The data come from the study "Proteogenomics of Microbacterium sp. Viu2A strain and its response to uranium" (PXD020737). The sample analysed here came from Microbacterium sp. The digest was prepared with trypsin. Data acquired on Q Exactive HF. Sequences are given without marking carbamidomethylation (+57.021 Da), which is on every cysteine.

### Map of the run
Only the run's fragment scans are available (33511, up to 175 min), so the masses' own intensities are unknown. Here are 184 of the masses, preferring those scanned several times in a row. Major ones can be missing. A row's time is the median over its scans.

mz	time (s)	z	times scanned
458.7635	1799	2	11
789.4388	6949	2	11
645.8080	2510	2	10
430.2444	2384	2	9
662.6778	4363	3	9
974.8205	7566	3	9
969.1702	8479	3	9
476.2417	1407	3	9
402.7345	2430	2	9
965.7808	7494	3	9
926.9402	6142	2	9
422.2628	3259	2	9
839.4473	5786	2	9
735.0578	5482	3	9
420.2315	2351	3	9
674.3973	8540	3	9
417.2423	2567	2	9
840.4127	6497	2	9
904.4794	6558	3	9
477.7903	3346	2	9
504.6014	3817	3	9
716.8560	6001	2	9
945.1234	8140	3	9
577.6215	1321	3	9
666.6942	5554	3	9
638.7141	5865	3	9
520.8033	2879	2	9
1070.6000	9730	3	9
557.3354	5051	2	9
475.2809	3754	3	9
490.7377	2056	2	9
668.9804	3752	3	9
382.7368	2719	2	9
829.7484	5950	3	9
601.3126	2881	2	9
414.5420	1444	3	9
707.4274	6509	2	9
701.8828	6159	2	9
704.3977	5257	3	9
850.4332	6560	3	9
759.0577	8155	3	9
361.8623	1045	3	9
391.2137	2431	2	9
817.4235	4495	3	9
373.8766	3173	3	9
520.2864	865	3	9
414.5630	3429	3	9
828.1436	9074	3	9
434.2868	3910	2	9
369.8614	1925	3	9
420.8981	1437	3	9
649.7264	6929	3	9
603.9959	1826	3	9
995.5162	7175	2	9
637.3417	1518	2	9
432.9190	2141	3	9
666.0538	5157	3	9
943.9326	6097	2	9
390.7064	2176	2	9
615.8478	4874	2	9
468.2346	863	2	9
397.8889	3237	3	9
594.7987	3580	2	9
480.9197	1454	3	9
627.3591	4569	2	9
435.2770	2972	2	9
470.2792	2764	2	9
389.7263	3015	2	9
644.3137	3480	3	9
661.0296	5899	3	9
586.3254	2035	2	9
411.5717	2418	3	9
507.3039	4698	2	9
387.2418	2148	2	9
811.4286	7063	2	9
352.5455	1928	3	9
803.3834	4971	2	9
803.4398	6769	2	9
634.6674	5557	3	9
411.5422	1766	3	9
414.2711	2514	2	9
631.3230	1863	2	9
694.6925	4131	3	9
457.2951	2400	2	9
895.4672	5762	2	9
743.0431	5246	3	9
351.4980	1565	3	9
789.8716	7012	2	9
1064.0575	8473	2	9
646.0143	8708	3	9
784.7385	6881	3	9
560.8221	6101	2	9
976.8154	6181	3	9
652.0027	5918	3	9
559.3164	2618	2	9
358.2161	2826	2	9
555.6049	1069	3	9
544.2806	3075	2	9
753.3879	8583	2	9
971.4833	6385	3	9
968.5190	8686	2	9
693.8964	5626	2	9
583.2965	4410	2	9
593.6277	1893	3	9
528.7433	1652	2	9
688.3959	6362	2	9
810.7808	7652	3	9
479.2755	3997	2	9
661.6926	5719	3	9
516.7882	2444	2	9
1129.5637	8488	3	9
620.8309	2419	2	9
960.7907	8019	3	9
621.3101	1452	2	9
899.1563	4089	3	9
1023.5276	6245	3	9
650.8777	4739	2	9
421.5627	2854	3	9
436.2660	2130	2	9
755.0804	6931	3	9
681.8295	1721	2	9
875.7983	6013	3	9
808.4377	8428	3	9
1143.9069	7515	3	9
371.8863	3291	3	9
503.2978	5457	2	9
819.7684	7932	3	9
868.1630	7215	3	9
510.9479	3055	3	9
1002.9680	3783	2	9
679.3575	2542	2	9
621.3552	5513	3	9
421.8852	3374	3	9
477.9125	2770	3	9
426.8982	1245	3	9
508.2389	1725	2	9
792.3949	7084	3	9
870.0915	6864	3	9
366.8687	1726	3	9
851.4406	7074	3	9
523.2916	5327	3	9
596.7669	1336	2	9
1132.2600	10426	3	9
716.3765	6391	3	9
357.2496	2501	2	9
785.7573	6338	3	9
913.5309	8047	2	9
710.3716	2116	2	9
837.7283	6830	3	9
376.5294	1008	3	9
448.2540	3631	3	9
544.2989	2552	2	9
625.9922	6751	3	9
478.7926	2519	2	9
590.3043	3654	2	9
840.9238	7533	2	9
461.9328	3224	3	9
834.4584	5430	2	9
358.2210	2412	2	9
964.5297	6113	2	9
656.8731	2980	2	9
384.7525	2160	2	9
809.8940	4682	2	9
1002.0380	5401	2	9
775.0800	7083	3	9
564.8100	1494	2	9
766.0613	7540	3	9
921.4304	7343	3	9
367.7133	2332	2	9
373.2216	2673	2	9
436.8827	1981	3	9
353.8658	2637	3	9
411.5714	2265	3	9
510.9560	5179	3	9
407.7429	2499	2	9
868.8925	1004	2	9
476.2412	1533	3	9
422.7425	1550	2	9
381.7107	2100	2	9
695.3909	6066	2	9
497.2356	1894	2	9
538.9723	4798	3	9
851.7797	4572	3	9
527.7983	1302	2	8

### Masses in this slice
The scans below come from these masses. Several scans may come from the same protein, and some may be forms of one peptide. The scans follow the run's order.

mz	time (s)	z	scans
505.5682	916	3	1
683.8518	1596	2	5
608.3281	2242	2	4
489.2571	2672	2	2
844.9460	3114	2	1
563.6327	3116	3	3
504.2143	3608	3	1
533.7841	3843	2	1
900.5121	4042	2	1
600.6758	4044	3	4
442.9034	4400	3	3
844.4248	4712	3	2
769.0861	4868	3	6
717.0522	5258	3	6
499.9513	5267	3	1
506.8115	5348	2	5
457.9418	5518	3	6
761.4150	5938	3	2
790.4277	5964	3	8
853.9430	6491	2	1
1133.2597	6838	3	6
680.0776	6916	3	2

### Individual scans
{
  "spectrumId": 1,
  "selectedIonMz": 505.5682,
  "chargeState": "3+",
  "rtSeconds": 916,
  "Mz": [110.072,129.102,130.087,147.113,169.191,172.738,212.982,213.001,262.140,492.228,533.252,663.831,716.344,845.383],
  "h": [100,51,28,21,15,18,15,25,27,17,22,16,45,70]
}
Annotation: 147.113 is y(1) | 262.140 is y(2) | 533.252 is y(5) | 716.344 is b(6) | 845.383 is b(7) | 129.102 is y(1)-H2O | 130.087 is y(1)-NH3 | 110.072 is immonium H
Ranking: {"MVREAEEHAAEDK": "fairly confident"}

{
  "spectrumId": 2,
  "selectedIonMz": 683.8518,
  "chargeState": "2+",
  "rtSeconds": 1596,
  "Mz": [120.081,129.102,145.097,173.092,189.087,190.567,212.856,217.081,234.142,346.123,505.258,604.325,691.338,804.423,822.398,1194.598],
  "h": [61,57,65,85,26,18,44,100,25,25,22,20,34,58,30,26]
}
Annotation: 234.142 is y(2) | 691.338 is y(6) | 804.423 is y(7) | 1194.598 is y(10) | 173.092 is b(2) | 129.102 is y(1)-H2O | 145.097 is a(2) | 120.081 is immonium F
Ranking: {"TAFDKLNQSQSK": "fairly confident"}
Probable second peptide in the scan: SEEAQAM[+15.9949]VASEAK [z=2] - 217.081 is b(2) | 346.123 is b(3) | 505.258 is y(5) | 604.325 is y(6) | 822.398 is y(8)

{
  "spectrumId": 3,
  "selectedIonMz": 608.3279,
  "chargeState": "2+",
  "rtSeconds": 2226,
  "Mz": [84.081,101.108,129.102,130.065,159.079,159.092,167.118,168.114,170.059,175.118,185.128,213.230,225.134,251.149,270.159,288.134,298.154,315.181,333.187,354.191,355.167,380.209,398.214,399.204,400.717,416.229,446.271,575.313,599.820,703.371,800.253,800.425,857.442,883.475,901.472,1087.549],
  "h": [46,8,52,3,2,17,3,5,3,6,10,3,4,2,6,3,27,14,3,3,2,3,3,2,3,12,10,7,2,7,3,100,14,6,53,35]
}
Annotation: 175.118 is y(1) | 333.187 is y(3) | 446.271 is y(4) | 575.313 is y(5) | 703.371 is y(6) | 800.425 is y(7) | 400.717 is y(7)²⁺ | 901.472 is y(8) | 1087.549 is y(9) | 315.181 is b(2) | 416.229 is b(3) | 298.154 is b(2)-NH3 | 398.214 is b(3)-H2O | 399.204 is b(3)-NH3 | 101.108 is a(1) | 288.134 is int. WT | 84.081 is immonium K-NH3 | 159.092 is immonium W
Ranking: {"KWTPQEISAR": "confident"}

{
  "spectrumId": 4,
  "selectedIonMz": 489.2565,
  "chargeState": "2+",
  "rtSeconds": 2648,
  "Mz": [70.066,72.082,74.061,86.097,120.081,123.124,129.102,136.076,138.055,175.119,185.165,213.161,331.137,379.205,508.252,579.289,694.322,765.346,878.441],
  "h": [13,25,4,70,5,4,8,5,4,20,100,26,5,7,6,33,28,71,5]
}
Annotation: 175.119 is y(1) | 379.205 is y(3) | 508.252 is y(4) | 579.289 is y(5) | 694.322 is y(6) | 765.346 is y(7) | 878.441 is y(8) | 213.161 is b(2) | 185.165 is a(2) | 72.082 is immonium V | 86.097 is immonium L/I | 120.081 is immonium F
Ranking: {"VIAN[+0.9840]AEGFR": "confident"}

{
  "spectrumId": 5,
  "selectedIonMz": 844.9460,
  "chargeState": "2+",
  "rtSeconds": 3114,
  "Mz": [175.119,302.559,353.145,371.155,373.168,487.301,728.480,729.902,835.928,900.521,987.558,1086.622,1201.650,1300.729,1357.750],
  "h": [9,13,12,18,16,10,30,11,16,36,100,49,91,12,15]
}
Annotation: 175.119 is y(1) | 487.301 is y(4) | 728.480 is y(6) | 900.521 is y(8) | 987.558 is y(9) | 1086.622 is y(10) | 1201.650 is y(11) | 1300.729 is y(12) | 1357.750 is y(13) | 729.902 is y(14)²⁺ | 371.155 is b(4)-H2O
Ranking: {"ETTGVDVSGDKIALQR": "confident"}

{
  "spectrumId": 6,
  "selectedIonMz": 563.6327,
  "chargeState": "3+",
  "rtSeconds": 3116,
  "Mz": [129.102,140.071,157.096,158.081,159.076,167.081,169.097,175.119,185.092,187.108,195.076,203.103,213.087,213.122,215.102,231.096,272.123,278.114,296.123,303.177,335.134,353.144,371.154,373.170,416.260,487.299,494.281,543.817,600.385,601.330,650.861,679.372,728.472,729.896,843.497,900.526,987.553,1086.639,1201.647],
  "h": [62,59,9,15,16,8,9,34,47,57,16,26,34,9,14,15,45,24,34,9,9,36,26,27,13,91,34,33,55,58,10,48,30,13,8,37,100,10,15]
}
Same neutral mass as scan 5, in a different charge state and at about the same time. The peaks in common include scan 5's y(1), y(4), y(6), y(8), y(9), y(11) and y(14)²⁺.
Annotation: 175.119 is y(1) | 303.177 is y(2) | 416.260 is y(3) | 487.299 is y(4) | 600.385 is y(5) | 728.472 is y(6) | 843.497 is y(7) | 900.526 is y(8) | 987.553 is y(9) | 494.281 is y(9)²⁺ | 543.817 is y(10)²⁺ | 1201.647 is y(11) | 601.330 is y(11)²⁺ | 650.861 is y(12)²⁺ | 679.372 is y(13)²⁺ | 729.896 is y(14)²⁺ | 231.096 is b(2) | 213.087 is b(2)-H2O | 371.154 is b(4)-H2O | 203.103 is a(2) | 129.102 is int. GV-CO | 157.096 is int. GV | 159.076 is int. TG | 169.097 is int. VS-H2O | 187.108 is int. VS | 215.102 is int. VD | 272.123 is int. GVD | 373.170 is int. TGVD
Ranking: {"ETTGVDVSGDKIALQR": "confident"}

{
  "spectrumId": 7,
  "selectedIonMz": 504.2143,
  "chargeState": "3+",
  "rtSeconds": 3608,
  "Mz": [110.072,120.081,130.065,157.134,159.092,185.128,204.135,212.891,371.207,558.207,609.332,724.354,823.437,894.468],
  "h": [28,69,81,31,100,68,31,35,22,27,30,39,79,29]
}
Annotation: 204.135 is y(2) | 558.207 is b(5) | 110.072 is immonium H | 120.081 is immonium F | 159.092 is immonium W
Ranking: {"HM[+15.9949]GTDWSFDVDGK": "tentative"}

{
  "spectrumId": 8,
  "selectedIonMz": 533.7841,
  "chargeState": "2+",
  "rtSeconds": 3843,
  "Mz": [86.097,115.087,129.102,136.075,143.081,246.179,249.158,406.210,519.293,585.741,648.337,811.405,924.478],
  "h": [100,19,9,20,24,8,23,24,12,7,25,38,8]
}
Annotation: 246.179 is y(2) | 406.210 is y(3) | 519.293 is y(4) | 648.337 is y(5) | 811.405 is y(6) | 924.478 is y(7) | 143.081 is b(2) | 129.102 is y(1)-H2O | 115.087 is a(2) | 86.097 is immonium L/I | 136.075 is immonium Y
Ranking: {"AALYEICVK": "confident"}

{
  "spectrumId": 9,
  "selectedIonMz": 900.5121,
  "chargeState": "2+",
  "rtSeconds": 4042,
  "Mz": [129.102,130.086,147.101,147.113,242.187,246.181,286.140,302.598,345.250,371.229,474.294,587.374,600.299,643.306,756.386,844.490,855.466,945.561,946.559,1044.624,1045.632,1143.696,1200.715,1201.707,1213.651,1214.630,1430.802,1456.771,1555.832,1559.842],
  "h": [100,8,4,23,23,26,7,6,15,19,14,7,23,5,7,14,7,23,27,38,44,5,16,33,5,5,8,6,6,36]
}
Annotation: 147.113 is y(1) | 246.181 is y(2) | 345.250 is y(3) | 474.294 is y(4) | 587.374 is y(5) | 945.561 is y(9) | 1044.624 is y(10) | 1143.696 is y(11) | 1200.715 is y(12) | 242.187 is b(2) | 371.229 is b(3) | 600.299 is b(5) | 756.386 is b(7) | 855.466 is b(8) | 1213.651 is b(12) | 129.102 is y(1)-H2O | 130.086 is y(1)-NH3 | 946.559 is y(9) M+1 | 1045.632 is y(10) M+1
Ranking: {"IKENDGVVTGTVIEVVK": "confident"}

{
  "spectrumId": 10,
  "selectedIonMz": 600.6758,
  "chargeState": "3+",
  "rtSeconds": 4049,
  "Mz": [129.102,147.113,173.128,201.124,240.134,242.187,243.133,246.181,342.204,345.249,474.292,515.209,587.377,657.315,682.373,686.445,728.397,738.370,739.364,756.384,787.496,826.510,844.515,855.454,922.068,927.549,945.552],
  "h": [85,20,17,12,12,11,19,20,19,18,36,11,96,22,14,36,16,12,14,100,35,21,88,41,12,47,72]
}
The same neutral mass as scan 9, in a different charge state and at about the same time. The peaks in common include that scan's b(7), b(8), y(1), y(2), y(3), y(4), y(5) and y(9).
Annotation: 147.113 is y(1) | 246.181 is y(2) | 345.249 is y(3) | 173.128 is y(3)²⁺ | 474.292 is y(4) | 587.377 is y(5) | 686.445 is y(6) | 787.496 is y(7) | 844.515 is y(8) | 945.552 is y(9) | 242.187 is b(2) | 657.315 is b(6) | 756.384 is b(7) | 855.454 is b(8) | 728.397 is b(14)²⁺ | 129.102 is y(1)-H2O | 826.510 is y(8)-H2O | 927.549 is y(9)-H2O | 738.370 is b(7)-H2O | 739.364 is b(7)-NH3 | 201.124 is int. VT | 243.133 is int. IE | 342.204 is int. VIE
Ranking: {"IKENDGVVTGTVIEVVK": "confident"}

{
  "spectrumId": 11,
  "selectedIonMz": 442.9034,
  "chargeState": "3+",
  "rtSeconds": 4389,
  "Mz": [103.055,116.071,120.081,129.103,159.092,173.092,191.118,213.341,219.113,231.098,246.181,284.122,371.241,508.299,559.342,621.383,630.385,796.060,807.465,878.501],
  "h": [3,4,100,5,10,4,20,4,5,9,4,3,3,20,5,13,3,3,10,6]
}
Annotation: 116.071 is y(1) | 371.241 is y(3) | 508.299 is y(4) | 621.383 is y(5) | 807.465 is y(6) | 878.501 is y(7) | 219.113 is b(2) | 191.118 is a(2) | 173.092 is int. AT | 231.098 is int. TE | 120.081 is immonium F | 159.092 is immonium W
Ranking: {"FATEAWLHRVP": "confident"}

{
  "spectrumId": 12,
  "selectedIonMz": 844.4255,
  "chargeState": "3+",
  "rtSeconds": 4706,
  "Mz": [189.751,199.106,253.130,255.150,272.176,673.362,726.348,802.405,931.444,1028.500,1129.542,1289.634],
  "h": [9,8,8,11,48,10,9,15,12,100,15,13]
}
Annotation: 673.362 is y(6) | 802.405 is y(7) | 931.444 is y(8) | 1028.500 is y(9) | 1129.542 is y(10) | 1289.634 is b(11) | 272.176 is a(2) | 199.106 is int. TP
Ranking: {"WIAGTRQPDYTITPEEAAEQVR": "fairly confident"}

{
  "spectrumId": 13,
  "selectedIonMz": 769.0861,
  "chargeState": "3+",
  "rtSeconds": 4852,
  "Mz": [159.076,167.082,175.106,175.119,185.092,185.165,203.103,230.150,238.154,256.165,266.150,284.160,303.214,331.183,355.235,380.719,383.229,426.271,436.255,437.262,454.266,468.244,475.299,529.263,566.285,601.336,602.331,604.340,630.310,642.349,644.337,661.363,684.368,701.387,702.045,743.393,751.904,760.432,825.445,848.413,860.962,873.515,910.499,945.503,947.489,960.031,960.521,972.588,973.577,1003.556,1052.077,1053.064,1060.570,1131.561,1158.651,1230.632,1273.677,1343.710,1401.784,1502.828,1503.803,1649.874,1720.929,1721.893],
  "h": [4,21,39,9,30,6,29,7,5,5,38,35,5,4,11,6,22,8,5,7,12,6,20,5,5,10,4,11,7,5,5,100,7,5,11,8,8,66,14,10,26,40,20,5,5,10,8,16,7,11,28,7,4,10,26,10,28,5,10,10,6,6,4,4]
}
Annotation: 175.119 is y(1) | 303.214 is y(2) | 475.299 is y(4) | 238.154 is y(4)²⁺ | 604.340 is y(5) | 661.363 is y(6) | 331.183 is y(6)²⁺ | 760.432 is y(7) | 380.719 is y(7)²⁺ | 873.515 is y(8) | 437.262 is y(8)²⁺ | 972.588 is y(9) | 1158.651 is y(11) | 1273.677 is y(12) | 1401.784 is y(13) | 701.387 is y(13)²⁺ | 1502.828 is y(14) | 751.904 is y(14)²⁺ | 1649.874 is y(15) | 825.445 is y(15)²⁺ | 1720.929 is y(16) | 860.962 is y(16)²⁺ | 910.499 is y(17)²⁺ | 960.031 is y(18)²⁺ | 1003.556 is y(19)²⁺ | 1052.077 is y(20)²⁺ | 203.103 is b(2) | 644.337 is y(6)-NH3 | 743.393 is y(7)-NH3 | 185.092 is b(2)-H2O | 468.244 is b(5)-H2O | 175.106 is a(2) | 230.150 is int. TK | 266.150 is int. PSV-H2O | 284.160 is int. PSV | 383.229 is int. PSVV | 454.266 is int. PSVVA | 601.336 is int. PSVVAF
Ranking: {"TTPSVVAFTKDGEVLVGETAKR": "confident"}

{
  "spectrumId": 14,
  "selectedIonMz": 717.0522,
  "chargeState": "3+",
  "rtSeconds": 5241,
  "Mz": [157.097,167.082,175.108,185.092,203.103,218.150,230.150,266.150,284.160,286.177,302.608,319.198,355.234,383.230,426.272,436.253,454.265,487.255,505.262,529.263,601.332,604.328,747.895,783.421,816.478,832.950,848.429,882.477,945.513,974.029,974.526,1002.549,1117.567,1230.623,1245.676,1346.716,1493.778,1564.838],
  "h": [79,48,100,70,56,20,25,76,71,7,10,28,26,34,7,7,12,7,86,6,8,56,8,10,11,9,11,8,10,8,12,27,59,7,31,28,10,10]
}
Against scan 13, this peptide measures about 156.10 Da lighter. The peaks in common include scan 13's b(2). Moved by the same mass: scan 13's y(4) to 319.198 (y(3) here), y(6) to 505.262 (y(5) here), y(7) to 604.328 (y(6) here), y(9) to 816.478 (y(8) here), y(11) to 1002.549 (y(10) here).
Annotation: 218.150 is y(2) | 319.198 is y(3) | 505.262 is y(5) | 604.328 is y(6) | 816.478 is y(8) | 945.513 is y(9) | 1002.549 is y(10) | 1117.567 is y(11) | 1245.676 is y(12) | 1346.716 is y(13) | 1493.778 is y(14) | 1564.838 is y(15) | 974.029 is y(19)²⁺ | 203.103 is b(2) | 487.255 is y(5)-H2O | 185.092 is b(2)-H2O | 175.108 is a(2) | 157.097 is int. VG | 230.150 is int. TK | 266.150 is int. PSV-H2O | 284.160 is int. PSV | 286.177 is int. SVV | 383.230 is int. PSVV | 454.265 is int. PSVVA | 601.332 is int. PSVVAF | 974.526 is y(19)²⁺ M+1
Ranking: {"TTPSVVAFTKDGEVLVGETAK": "confident"}

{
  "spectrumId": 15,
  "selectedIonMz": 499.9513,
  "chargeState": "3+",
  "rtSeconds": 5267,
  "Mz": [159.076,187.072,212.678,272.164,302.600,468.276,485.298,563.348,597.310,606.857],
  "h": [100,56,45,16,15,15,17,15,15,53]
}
Annotation: 485.298 is y(4) | 563.348 is y(10)²⁺ | 606.857 is y(11)²⁺ | 187.072 is b(2) | 468.276 is y(4)-NH3 | 597.310 is y(5)-NH3 | 159.076 is a(2)
Ranking: {"DAVSALTLLEGRPR": "fairly confident"}

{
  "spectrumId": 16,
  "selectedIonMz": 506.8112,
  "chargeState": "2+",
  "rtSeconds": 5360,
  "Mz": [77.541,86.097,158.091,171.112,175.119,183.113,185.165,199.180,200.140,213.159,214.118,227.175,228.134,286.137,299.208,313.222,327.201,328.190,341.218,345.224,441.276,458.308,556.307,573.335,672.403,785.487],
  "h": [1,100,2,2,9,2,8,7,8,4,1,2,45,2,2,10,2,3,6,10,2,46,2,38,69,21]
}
Annotation: 175.119 is y(1) | 345.224 is y(3) | 458.308 is y(4) | 573.335 is y(5) | 672.403 is y(6) | 785.487 is y(7) | 228.134 is b(3) | 341.218 is b(4) | 158.091 is y(1)-NH3 | 556.307 is y(5)-NH3 | 328.190 is y(6)-NH3²⁺ | 200.140 is a(3) | 313.222 is a(4) | 171.112 is int. GL | 185.165 is int. IV-CO | 199.180 is int. LI-CO | 213.159 is int. IV | 227.175 is int. LI | 286.137 is int. DIG | 86.097 is immonium L/I
Ranking: {"GGLIVDIGLR": "confident"}

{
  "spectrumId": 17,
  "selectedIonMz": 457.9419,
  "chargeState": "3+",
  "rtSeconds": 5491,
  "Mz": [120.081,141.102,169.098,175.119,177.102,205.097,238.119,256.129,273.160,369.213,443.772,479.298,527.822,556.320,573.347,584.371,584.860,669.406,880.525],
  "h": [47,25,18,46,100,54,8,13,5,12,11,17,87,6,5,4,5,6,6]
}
Annotation: 175.119 is y(1) | 573.347 is y(4) | 479.298 is y(8)²⁺ | 527.822 is y(9)²⁺ | 584.371 is y(10)²⁺ | 205.097 is b(2) | 556.320 is y(4)-NH3 | 669.406 is y(5)-NH3 | 177.102 is a(2) | 141.102 is int. PA-CO | 169.098 is int. PA | 238.119 is int. PAS-H2O | 256.129 is int. PAS | 369.213 is int. LPAS | 120.081 is immonium F
Ranking: {"GFLPASLIELRR": "confident"}

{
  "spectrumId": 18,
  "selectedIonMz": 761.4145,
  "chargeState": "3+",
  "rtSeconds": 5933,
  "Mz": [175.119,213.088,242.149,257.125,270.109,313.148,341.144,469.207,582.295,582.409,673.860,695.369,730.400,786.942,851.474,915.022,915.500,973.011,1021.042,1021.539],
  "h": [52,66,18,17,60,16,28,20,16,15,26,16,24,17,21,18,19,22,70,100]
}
Annotation: 175.119 is y(1) | 673.860 is y(13)²⁺ | 730.400 is y(14)²⁺ | 786.942 is y(15)²⁺ | 1021.042 is y(20)²⁺ | 242.149 is b(3) | 582.295 is b(7) | 257.125 is int. GAQ | 270.109 is int. PDG | 341.144 is int. PDGA | 1021.539 is y(20)²⁺ M+1
Ranking: {"GALPDGAQLLGFSPEAVGTAVRR": "fairly confident"}

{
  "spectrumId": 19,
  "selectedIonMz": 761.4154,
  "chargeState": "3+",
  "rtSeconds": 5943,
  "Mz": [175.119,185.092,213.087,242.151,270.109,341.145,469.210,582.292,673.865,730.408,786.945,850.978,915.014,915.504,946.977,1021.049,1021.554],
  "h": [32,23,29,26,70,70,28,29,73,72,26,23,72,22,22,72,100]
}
The same precursor as scan 18 and at about the same time. Shared peaks include that scan's b(3), b(7), y(1), y(13)²⁺, y(14)²⁺, y(15)²⁺ and y(20)²⁺.
Annotation: 175.119 is y(1) | 673.865 is y(13)²⁺ | 730.408 is y(14)²⁺ | 786.945 is y(15)²⁺ | 850.978 is y(16)²⁺ | 915.014 is y(18)²⁺ | 1021.049 is y(20)²⁺ | 242.151 is b(3) | 582.292 is b(7) | 185.092 is int. SP | 213.087 is int. PD | 270.109 is int. PDG | 341.145 is int. PDGA | 1021.554 is y(20)²⁺ M+1
Ranking: {"GALPDGAQLLGFSPEAVGTAVRR": "fairly confident"}

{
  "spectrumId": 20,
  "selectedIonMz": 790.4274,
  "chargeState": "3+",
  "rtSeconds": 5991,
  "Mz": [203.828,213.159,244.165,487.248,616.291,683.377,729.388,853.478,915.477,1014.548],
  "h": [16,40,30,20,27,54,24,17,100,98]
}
Annotation: 244.165 is y(2) | 487.248 is y(5) | 616.291 is y(6) | 729.388 is y(7) | 915.477 is y(9) | 1014.548 is y(10) | 683.377 is b(7) | 853.478 is b(9) | 213.159 is int. VL
Ranking: {"ARAVGIDLGTTNSVVSVLEGGEPK": "fairly confident"}

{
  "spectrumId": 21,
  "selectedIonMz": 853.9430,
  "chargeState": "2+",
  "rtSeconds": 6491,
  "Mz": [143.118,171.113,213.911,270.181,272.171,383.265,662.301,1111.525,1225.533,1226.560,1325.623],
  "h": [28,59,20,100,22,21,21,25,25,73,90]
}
Annotation: 272.171 is y(2) | 171.113 is b(2) | 270.181 is b(3) | 383.265 is b(4) | 143.118 is a(2)
Ranking: {"GIVIVDEAYQEFAPR": "fairly confident"}

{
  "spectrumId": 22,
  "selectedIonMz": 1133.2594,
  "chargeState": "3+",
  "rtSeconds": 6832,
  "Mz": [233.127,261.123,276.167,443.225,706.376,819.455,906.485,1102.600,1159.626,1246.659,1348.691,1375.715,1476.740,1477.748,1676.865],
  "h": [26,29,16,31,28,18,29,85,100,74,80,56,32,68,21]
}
Annotation: 276.167 is y(2) | 706.376 is y(6) | 819.455 is y(7) | 906.485 is y(8) | 1102.600 is y(10) | 1159.626 is y(11) | 1246.659 is y(12) | 1476.740 is y(14) | 1676.865 is y(16) | 1348.691 is b(13) | 233.127 is int. PY-CO | 261.123 is int. PY
Ranking: {"KELSSSTSTSINLPYLSLTESGPVSLSETITR": "fairly confident"}

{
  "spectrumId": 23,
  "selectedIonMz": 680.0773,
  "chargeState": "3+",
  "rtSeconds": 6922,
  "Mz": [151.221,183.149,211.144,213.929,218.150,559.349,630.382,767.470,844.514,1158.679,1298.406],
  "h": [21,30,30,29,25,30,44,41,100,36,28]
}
Annotation: 218.150 is y(2) | 559.349 is y(5) | 630.382 is y(6) | 844.514 is y(8) | 1158.679 is y(12) | 767.470 is b(7) | 183.149 is int. IP-CO | 211.144 is int. IP
Ranking: {"LKSDIPLIGSGLTLALVEAK": "fairly confident"}

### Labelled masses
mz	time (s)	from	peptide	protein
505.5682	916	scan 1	MVREAEEHAAEDK	dnaK
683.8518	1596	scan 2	TAFDKLNQSQSK	dnaK
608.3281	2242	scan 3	KWTPQEISAR	dnaK
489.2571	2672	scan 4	VIAN[+0.9840]AEGFR	dnaK
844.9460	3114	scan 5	ETTGVDVSGDKIALQR	dnaK
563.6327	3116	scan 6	ETTGVDVSGDKIALQR	dnaK
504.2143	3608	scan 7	HM[+15.9949]GTDWSFDVDGK (uncertain)	dnaK, if the peptide is right
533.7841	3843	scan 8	AALYEICVK	GNAT family N-acetyltransferase (A0AAD3X4U7)
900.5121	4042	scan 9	IKENDGVVTGTVIEVVK	rpsA
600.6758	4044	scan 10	IKENDGVVTGTVIEVVK	rpsA
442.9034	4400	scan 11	FATEAWLHRVP	Biotin/lipoate A/B protein ligase family protein (A0AAJ5VAB9)
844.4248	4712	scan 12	WIAGTRQPDYTITPEEAAEQVR	Histidinol-phosphate transaminase (A0ACD4B9I5)
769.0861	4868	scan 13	TTPSVVAFTKDGEVLVGETAKR	dnaK
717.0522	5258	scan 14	TTPSVVAFTKDGEVLVGETAK	dnaK
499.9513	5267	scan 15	DAVSALTLLEGRPR	Histidinol-phosphate transaminase (A0ACD4B9I5)
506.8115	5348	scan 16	GGLIVDIGLR	rpsA
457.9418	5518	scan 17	GFLPASLIELRR	rpsA
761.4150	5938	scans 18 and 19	GALPDGAQLLGFSPEAVGTAVRR	Biotin/lipoate A/B protein ligase family protein (A0AAJ5VAB9)
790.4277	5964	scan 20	ARAVGIDLGTTNSVVSVLEGGEPK	dnaK
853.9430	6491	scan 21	GIVIVDEAYQEFAPR	Histidinol-phosphate transaminase (A0ACD4B9I5)
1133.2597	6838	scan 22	KELSSSTSTSINLPYLSLTESGPVSLSETITR	dnaK
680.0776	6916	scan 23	LKSDIPLIGSGLTLALVEAK	rnj

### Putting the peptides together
- Scans 1, 2, 3, 4, 5, 6, 13, 14, 20 and 22: 9 peptides of Molecular chaperone DnaK (dnaK, A0ACD4B5A9, Microbacterium maritypicum). These scans cover residues 2-56, 85-94, 222-237, 247-278, 491-503 and 562-573 of its 621 residues. Scan 7 may belong here too.
- Scans 9, 10, 16 and 17: 3 peptides of 30S ribosomal protein S1 (rpsA, A0ACD4B9M4, Microbacterium maritypicum). These scans cover residues 121-159 of its 484 residues.
- Scans 11, 18 and 19: 2 peptides of Biotin/lipoate A/B protein ligase family protein (PWF71_15000, A0AAJ5VAB9, Microbacterium maritypicum). These scans cover residues 66-88 and 339-349 of its 349 residues.
- Scans 12, 15 and 21: 3 peptides of Histidinol-phosphate transaminase (NMQ05_06555, A0ACD4B9I5, Microbacterium maritypicum). These scans cover residues 132-153 and 187-215 of its 361 residues.